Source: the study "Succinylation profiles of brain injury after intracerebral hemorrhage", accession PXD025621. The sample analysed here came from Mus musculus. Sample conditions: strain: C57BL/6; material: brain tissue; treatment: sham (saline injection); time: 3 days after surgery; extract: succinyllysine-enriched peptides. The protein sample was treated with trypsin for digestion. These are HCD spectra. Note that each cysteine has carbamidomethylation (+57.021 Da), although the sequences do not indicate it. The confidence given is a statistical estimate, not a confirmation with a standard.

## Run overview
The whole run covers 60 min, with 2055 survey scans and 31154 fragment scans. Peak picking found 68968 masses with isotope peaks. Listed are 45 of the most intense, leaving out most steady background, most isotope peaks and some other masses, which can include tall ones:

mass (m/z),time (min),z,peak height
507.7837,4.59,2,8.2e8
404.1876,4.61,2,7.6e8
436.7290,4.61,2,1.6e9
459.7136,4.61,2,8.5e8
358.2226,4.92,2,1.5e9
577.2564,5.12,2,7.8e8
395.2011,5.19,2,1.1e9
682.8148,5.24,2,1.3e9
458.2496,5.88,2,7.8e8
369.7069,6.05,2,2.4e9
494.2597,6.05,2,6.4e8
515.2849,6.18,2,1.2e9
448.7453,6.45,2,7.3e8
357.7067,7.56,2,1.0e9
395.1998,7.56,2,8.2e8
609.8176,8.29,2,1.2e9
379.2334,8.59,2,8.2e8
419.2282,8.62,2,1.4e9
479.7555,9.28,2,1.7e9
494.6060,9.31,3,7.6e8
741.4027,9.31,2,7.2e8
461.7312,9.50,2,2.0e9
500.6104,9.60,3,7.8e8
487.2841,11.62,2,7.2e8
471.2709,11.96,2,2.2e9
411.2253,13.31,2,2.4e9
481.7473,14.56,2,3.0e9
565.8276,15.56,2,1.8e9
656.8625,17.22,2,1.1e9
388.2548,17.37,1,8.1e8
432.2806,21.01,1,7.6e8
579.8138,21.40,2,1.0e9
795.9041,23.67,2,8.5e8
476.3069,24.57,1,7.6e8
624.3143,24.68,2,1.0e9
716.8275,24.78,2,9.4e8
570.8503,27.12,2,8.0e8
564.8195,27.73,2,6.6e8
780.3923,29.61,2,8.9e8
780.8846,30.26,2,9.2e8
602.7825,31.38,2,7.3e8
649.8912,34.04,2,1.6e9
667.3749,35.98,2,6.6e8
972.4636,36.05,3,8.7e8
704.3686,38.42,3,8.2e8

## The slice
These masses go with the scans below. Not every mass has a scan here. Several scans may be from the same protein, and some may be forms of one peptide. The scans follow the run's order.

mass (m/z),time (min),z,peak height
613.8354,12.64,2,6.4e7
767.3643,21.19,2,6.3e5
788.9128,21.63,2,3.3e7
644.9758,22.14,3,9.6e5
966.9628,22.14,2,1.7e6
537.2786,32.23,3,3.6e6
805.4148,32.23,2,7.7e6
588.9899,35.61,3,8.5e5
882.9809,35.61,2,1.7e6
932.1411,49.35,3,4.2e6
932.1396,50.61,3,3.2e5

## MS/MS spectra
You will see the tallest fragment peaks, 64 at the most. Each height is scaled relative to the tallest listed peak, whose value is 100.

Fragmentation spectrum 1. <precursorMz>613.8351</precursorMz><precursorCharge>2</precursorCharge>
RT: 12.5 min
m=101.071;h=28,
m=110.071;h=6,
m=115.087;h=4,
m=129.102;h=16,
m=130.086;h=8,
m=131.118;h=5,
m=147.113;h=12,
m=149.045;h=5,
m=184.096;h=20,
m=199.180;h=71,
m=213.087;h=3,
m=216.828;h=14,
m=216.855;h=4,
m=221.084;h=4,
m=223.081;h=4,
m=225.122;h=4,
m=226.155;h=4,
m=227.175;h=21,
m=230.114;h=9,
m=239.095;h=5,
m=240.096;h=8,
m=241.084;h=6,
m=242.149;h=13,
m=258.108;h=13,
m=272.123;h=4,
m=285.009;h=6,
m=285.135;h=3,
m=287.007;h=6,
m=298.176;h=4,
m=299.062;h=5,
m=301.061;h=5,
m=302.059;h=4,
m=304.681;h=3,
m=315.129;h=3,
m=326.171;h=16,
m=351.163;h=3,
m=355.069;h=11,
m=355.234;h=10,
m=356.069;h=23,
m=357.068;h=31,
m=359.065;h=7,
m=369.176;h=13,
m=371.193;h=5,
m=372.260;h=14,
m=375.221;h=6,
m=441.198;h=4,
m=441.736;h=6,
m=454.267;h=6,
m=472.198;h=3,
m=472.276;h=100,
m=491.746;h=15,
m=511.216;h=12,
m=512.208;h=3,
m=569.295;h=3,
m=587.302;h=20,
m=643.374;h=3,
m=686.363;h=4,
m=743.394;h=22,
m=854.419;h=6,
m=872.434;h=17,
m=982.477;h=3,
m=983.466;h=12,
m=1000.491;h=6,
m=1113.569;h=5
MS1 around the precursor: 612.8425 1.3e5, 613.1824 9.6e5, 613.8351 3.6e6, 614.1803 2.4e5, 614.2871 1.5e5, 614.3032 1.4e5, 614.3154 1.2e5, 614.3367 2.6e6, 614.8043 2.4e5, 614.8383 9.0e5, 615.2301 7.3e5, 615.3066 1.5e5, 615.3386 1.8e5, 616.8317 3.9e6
Match: ILQEGVDPK(+100.02)K (confidence 0.99)
Annotation:
472.276 → y3
199.180 → a2
101.071 → Imm-Q
743.394 → y6
227.175 → b2
587.302 → y4
872.434 → y7
326.171 → int(PK(+100.02))
129.102 → y1-H2O
491.746 → y8-H2O++
258.108 → int(QE)
242.149 → int(LQ)
369.176 → int(GVDP)
983.466 → y8-NH3
147.113 → y1
355.234 → b3
230.114 → int(QE-CO)
240.096 → int(QE-H2O)
130.086 → y1-NH3
375.221 → y2
854.419 → y7-H2O
454.267 → y3-H2O
1000.491 → y8
371.193 → int(LQE)
1113.569 → y9
441.198 → int(DPK(+100.02))
272.123 → int(GVD)
298.176 → int(PK(+100.02)-CO)
686.363 → y5
569.295 → y4-H2O
213.087 → int(DP)
982.477 → y8-H2O
315.129 → int(QEG)

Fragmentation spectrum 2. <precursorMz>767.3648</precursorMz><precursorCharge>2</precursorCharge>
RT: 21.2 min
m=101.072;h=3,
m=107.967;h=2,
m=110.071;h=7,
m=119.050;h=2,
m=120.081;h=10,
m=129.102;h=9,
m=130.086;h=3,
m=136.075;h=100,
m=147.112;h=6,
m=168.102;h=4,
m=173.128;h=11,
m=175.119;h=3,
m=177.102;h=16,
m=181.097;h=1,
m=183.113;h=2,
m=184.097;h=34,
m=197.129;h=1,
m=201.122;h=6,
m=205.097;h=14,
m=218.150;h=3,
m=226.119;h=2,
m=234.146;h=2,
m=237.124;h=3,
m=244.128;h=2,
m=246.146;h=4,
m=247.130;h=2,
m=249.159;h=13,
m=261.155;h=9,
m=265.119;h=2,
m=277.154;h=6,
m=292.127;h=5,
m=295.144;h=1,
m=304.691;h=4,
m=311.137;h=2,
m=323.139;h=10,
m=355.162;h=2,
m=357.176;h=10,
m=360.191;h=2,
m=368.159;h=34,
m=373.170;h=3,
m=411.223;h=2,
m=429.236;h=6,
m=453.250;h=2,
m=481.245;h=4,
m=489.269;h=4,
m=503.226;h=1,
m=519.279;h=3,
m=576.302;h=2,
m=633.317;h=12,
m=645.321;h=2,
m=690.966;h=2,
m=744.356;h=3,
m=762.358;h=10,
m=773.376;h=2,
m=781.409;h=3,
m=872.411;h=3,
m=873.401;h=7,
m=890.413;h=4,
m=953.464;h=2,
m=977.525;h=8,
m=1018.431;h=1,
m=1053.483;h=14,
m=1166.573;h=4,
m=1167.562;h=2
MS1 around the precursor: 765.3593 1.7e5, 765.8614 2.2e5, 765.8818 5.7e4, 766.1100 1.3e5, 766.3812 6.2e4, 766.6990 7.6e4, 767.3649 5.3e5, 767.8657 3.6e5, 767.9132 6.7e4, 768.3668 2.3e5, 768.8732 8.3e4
Match: GFYIYQEGSK(+100.02)NK (confidence 0.99)
Annotation:
136.075 → Imm-Y
368.159 → b3
177.102 → a2
1053.483 → y8
205.097 → b2
249.159 → int(YI-CO)
633.317 → y5
762.358 → y6
120.081 → Imm-F
129.102 → y1-H2O
261.155 → y2
873.401 → y7-NH3
147.112 → y1
277.154 → int(YI)
292.127 → int(YQ)
890.413 → y7
489.269 → y3
1166.573 → y9
481.245 → b4
130.086 → y1-NH3
744.356 → y6-H2O
101.072 → Imm-Q
872.411 → y7-H2O
373.170 → y6-NH3++
453.250 → a4
576.302 → y4
244.128 → y2-NH3
311.137 → int(FY)

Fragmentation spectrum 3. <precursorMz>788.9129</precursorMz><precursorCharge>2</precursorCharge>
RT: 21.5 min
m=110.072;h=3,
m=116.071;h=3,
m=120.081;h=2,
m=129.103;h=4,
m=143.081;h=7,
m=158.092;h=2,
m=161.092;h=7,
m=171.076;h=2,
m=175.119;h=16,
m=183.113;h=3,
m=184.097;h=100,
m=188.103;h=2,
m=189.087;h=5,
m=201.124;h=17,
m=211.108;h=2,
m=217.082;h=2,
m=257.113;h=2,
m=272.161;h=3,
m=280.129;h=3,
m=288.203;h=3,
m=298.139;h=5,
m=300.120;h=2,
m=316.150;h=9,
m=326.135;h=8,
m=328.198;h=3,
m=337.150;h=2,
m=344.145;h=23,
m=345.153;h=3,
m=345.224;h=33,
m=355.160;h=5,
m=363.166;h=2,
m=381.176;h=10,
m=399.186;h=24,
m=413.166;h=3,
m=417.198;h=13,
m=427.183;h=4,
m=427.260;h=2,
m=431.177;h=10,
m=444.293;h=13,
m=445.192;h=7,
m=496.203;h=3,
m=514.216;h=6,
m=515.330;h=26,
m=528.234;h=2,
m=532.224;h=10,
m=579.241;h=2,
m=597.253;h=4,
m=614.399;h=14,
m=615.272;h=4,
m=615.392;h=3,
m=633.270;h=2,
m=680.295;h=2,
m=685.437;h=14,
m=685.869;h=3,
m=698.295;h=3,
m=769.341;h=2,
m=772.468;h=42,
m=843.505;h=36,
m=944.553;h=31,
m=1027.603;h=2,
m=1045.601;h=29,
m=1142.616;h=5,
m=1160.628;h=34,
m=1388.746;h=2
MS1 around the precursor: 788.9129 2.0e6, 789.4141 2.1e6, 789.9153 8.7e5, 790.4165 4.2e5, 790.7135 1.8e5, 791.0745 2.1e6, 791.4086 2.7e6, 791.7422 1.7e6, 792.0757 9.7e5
Match: TSK(+100.02)DTTASAVAVGLR (confidence 0.99)
Annotation:
772.468 → y8
843.505 → y9
1160.628 → y12
345.224 → y3
944.553 → y10
1045.601 → y11
515.330 → y5
399.186 → b3-H2O
344.145 → int(K(+100.02)D)
175.119 → y1
685.437 → y7
614.399 → y6
444.293 → y4
417.198 → b3
532.224 → b4
431.177 → int(SK(+100.02)D)
316.150 → int(SK(+100.02))
161.092 → a2
445.192 → int(K(+100.02)DT)
514.216 → b4-H2O
1142.616 → y12-H2O
189.087 → b2
298.139 → int(SK(+100.02)-H2O)
427.183 → int(K(+100.02)DT-H2O)
328.198 → y3-NH3
288.203 → y2
413.166 → int(SK(+100.02)D-H2O)
685.869 → y13-H2O++
633.270 → b5
1388.746 → y13
217.082 → int(DT)
171.076 → b2-H2O
158.092 → y1-NH3

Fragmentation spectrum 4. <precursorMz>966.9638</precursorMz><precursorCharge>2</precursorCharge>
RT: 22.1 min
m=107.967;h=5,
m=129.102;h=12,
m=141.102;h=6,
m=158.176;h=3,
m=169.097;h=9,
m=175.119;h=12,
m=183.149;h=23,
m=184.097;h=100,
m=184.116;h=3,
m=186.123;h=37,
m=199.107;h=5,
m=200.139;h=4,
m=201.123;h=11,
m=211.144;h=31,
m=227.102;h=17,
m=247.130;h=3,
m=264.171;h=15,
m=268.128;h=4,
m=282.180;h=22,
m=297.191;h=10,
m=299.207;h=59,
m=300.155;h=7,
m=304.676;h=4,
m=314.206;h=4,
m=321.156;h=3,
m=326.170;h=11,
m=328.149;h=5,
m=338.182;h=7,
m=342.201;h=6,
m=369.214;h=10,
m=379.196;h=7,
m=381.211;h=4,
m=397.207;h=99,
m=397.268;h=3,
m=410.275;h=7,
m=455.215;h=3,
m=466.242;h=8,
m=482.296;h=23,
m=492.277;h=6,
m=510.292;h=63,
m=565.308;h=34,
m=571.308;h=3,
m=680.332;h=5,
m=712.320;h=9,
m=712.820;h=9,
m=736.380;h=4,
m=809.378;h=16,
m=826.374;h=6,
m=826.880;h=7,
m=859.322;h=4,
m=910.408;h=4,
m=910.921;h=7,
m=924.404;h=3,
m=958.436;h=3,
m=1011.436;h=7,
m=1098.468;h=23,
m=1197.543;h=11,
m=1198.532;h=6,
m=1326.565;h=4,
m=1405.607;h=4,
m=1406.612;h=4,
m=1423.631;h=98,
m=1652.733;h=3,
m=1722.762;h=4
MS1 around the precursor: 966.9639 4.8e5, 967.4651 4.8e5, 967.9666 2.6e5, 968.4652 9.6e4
Match: LPAK(+100.02)PEVSSDEDVQYR (confidence 0.99)
Annotation:
397.207 → int(PAK(+100.02))
1423.631 → y12
510.292 → b4
565.308 → y4
211.144 → b2
183.149 → a2
1098.468 → y9
482.296 → a4
282.180 → b3
227.102 → int(PE)
809.378 → y6
264.171 → b3-H2O
175.119 → y1
326.170 → int(K(+100.02)P)
1197.543 → y10
712.820 → y12++ M+1
712.320 → y12++
169.097 → int(PA)
466.242 → y3
1011.436 → y8
826.880 → y13++ M+1
300.155 → int(AK(+100.02))
338.182 → y2
141.102 → int(PA-CO)
826.374 → y13++
492.277 → b4-H2O
680.332 → y5
199.107 → int(PE-CO)
1406.612 → y12-NH3
736.380 → b6
455.215 → int(K(+100.02)PE)
924.404 → y7
321.156 → y2-NH3

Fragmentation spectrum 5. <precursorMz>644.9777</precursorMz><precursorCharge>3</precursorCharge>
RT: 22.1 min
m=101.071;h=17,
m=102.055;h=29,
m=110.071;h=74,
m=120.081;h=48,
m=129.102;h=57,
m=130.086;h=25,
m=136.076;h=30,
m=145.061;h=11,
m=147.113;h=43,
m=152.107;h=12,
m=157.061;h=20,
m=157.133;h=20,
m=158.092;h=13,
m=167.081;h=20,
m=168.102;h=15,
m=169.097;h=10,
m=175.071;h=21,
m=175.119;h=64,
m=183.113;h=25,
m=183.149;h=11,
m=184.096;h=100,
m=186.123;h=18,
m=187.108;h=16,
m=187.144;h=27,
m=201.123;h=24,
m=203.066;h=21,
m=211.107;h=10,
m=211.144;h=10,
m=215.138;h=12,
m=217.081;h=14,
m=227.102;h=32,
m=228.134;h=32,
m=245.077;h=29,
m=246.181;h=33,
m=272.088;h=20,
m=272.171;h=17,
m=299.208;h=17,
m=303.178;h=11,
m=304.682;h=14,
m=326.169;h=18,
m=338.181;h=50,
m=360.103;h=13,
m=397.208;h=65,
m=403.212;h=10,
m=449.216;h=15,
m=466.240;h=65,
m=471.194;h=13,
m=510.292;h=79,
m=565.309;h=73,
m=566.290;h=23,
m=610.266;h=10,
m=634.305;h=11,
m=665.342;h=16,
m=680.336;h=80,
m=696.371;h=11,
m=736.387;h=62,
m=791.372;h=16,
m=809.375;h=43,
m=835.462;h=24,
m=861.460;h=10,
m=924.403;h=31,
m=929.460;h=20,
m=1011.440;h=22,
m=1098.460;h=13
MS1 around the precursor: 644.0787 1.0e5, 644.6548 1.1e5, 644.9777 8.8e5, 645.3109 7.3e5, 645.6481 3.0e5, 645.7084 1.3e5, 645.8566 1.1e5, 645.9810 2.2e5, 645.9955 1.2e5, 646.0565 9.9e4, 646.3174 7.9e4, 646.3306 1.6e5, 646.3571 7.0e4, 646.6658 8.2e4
The same neutral mass as scan 4, in a different charge state and at about the same time. Recurring here: that scan's y2, y3, y4, y5, y6, y7, y8 and y9.
Match: LPAK(+100.02)PEVSSDEDVQYR (confidence 0.99)
Annotation:
680.336 → y5
510.292 → b4
565.309 → y4
397.208 → int(PAK(+100.02))
466.240 → y3
175.119 → y1
736.387 → b6
338.181 → y2
809.375 → y6
924.403 → y7
136.076 → Imm-Y
102.055 → Imm-E
835.462 → b7
1011.440 → y8
326.169 → int(PEV)
101.071 → Imm-Q
791.372 → y6-H2O
449.216 → y3-NH3
360.103 → int(DED)
1098.460 → y9
158.092 → y1-NH3
183.149 → a2
211.144 → b2

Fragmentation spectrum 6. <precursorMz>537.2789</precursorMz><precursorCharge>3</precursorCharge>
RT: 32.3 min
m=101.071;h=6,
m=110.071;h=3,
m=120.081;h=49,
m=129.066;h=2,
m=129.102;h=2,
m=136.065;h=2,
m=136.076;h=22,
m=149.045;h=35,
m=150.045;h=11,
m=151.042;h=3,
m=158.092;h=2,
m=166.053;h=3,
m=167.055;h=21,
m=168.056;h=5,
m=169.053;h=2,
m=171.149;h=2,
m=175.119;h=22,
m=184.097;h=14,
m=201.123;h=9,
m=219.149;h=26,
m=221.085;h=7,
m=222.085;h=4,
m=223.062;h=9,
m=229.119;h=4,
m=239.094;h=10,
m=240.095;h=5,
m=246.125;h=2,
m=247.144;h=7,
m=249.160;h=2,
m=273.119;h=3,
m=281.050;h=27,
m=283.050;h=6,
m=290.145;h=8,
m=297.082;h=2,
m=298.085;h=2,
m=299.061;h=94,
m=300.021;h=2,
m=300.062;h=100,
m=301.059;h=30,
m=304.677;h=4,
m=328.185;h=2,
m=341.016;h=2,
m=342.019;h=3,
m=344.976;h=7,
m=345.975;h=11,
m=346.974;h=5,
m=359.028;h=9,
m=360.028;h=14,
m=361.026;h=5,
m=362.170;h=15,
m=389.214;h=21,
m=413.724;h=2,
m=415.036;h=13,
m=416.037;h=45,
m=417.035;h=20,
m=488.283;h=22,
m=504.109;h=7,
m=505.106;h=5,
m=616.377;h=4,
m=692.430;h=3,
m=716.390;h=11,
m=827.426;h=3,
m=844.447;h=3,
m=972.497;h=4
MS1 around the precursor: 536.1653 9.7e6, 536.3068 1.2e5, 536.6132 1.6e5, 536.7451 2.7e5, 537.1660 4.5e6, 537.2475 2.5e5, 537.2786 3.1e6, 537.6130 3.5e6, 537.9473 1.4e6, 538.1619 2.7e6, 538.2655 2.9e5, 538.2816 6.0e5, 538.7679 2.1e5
Match: FVDLYGAQK(+100.02)VVDR (confidence 0.99)
Annotation:
120.081 → Imm-F
219.149 → a2
136.076 → Imm-Y
175.119 → y1
488.283 → y4
389.214 → y3
362.170 → b3
716.390 → y5
290.145 → y2
247.144 → b2
101.071 → Imm-Q
972.497 → y8
844.447 → y6
827.426 → y6-NH3
273.119 → y2-NH3
413.724 → y6-H2O++
158.092 → y1-NH3
328.185 → int(VDL)

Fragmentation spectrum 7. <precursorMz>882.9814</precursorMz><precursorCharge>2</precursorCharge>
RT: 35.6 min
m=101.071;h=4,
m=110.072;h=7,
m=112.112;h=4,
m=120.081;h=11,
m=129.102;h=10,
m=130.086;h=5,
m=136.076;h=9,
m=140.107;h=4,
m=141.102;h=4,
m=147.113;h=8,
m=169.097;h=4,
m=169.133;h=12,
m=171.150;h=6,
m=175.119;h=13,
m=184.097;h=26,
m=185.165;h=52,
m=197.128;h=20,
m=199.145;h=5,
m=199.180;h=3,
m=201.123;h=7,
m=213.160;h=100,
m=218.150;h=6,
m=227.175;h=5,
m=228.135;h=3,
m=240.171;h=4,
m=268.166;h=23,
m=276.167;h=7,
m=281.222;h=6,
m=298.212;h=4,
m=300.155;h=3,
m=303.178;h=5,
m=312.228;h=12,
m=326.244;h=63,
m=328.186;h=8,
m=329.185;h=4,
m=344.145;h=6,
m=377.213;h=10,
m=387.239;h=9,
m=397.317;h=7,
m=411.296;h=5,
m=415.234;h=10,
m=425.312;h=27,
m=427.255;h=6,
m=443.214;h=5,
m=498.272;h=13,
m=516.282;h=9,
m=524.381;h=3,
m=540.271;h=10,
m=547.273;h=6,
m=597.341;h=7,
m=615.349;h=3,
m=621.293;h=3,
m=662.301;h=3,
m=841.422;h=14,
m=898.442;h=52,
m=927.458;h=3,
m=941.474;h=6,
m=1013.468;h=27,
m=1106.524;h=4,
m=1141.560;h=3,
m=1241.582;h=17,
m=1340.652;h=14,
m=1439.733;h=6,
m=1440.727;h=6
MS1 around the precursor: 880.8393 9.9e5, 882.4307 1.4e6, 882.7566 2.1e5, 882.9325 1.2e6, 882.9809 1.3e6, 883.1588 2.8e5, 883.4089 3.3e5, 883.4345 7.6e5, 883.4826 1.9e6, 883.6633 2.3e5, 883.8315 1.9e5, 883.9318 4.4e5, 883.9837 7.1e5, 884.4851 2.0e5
Match: VIIVVK(+100.02)DGPGFYTTR (confidence 0.99)
Annotation:
213.160 → b2
326.244 → b3
898.442 → y8
185.165 → a2
1013.468 → y9
425.312 → b4
1241.582 → y10
841.422 → y7
1340.652 → y11
175.119 → y1
312.228 → int(IVV)
120.081 → Imm-F
377.213 → y3
136.076 → Imm-Y
328.186 → int(VK(+100.02))
397.317 → a4
276.167 → y2
427.255 → int(VVK(+100.02))
344.145 → int(K(+100.02)D)
171.150 → int(VV-CO)
227.175 → int(II)
443.214 → int(VK(+100.02)D)
199.145 → int(VV)
199.180 → int(II-CO)
621.293 → y10++
524.381 → b5

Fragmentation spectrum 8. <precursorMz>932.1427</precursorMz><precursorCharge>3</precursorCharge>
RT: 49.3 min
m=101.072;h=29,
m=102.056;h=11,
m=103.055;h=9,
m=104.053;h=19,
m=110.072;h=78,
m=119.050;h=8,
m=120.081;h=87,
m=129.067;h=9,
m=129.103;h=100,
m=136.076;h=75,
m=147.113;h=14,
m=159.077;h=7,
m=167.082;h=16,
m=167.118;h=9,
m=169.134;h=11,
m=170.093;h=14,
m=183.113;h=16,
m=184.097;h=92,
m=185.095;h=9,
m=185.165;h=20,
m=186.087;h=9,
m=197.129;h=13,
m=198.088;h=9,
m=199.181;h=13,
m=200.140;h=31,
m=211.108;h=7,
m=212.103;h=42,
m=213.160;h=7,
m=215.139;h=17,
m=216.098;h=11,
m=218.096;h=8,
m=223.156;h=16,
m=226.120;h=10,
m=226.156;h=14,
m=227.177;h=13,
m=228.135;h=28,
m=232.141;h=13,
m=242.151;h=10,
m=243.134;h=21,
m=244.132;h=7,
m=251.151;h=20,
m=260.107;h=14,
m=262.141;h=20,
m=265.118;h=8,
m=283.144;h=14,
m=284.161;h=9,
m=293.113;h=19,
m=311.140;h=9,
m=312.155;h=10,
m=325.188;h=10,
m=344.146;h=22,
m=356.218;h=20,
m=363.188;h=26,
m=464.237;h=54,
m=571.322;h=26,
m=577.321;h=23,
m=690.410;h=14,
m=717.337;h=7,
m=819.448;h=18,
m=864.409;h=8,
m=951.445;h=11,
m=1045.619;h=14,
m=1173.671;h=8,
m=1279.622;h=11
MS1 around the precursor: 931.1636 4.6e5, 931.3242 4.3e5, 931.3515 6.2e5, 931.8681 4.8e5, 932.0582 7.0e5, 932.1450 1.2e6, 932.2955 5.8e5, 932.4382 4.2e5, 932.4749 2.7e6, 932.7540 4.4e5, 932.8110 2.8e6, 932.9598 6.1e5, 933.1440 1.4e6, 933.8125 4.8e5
Match: VIGM(+15.99)HYFSPVDK(+100.02)MQLLEIITTDK (confidence 0.99)
Annotation:
129.103 → y1-H2O
120.081 → Imm-F
110.072 → Imm-H
136.076 → Imm-Y
464.237 → y4
101.072 → Imm-Q
363.188 → y3
577.321 → y5
185.165 → a2
356.218 → int(LLE)
262.141 → y2
104.053 → Imm-M
819.448 → y7
690.410 → y6
1045.619 → y9
147.113 → y1
102.056 → Imm-E
951.445 → b8
312.155 → int(PVD)
284.161 → int(SPV)
1173.671 → y10
864.409 → b7
213.160 → b2
717.337 → b6
244.132 → y2-H2O

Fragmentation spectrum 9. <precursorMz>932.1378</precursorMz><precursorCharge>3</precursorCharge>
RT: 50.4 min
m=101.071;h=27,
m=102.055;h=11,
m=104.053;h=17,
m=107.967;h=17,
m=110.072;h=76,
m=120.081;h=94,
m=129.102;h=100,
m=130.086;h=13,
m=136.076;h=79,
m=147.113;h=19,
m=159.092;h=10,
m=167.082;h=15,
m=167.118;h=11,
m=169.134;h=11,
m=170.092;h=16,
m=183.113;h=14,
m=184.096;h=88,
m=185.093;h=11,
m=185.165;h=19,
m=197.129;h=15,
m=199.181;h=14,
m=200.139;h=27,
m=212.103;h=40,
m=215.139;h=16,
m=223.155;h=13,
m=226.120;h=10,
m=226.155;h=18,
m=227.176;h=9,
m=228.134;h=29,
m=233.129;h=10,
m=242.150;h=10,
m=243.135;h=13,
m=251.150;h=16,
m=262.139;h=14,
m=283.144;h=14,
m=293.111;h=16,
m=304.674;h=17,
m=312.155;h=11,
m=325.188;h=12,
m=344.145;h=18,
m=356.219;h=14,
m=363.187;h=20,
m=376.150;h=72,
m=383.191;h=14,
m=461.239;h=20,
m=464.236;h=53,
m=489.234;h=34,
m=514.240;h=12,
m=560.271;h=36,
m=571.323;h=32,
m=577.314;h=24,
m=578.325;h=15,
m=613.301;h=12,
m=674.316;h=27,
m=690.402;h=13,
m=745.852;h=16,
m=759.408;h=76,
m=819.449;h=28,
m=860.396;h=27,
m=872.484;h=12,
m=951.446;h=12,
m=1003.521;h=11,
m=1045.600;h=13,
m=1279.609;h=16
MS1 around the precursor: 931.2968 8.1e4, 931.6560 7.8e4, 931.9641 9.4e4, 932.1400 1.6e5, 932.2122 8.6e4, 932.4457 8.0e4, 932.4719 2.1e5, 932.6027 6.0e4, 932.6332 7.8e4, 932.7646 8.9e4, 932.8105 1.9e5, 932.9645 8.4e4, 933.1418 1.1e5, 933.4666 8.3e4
The same precursor as scan 8. Recurring here: that scan's y1, y2, y3, y4, y5, y6, y7 and y9.
Match: VIGM(+15.99)HYFSPVDK(+100.02)MQLLEIITTDK (confidence 0.85); or something else (confidence 0.15)
Annotation:
129.102 → y1-H2O
120.081 → Imm-F
136.076 → Imm-Y
110.072 → Imm-H
464.236 → y4
819.449 → y7
101.071 → Imm-Q
577.314 → y5
363.187 → y3
147.113 → y1
185.165 → a2
104.053 → Imm-M
745.852 → b12++
356.219 → int(LLE)
262.139 → y2
1045.600 → y9
690.402 → y6
130.086 → y1-NH3
951.446 → b8
102.055 → Imm-E
312.155 → int(PVD)

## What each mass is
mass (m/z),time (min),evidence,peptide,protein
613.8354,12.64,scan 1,ILQEGVDPK(+100.02)K,Hadha
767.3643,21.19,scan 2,GFYIYQEGSK(+100.02)NK,Hadha
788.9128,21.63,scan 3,TSK(+100.02)DTTASAVAVGLR,Hadha
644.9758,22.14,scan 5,LPAK(+100.02)PEVSSDEDVQYR,Hadha
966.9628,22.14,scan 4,LPAK(+100.02)PEVSSDEDVQYR,Hadha
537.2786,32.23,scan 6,FVDLYGAQK(+100.02)VVDR,Hadha
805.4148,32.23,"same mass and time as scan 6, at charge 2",FVDLYGAQK(+100.02)VVDR,Hadha
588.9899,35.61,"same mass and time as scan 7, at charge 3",VIIVVK(+100.02)DGPGFYTTR,Hadha
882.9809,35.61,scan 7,VIIVVK(+100.02)DGPGFYTTR,Hadha
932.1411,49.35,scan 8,VIGM(+15.99)HYFSPVDK(+100.02)MQLLEIITTDK,Hadha
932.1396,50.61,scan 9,VIGM(+15.99)HYFSPVDK(+100.02)MQLLEIITTDK,Hadha

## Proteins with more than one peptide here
- Scans 1, 2, 3, 4, 5, 6, 7, 8 and 9: 7 peptides of Trifunctional enzyme subunit alpha, mitochondrial (Hadha, Q8BMS1). These scans cover residues 494-531, 535-549, 561-570, 635-646, 661-676 and 720-732 of its 763 residues.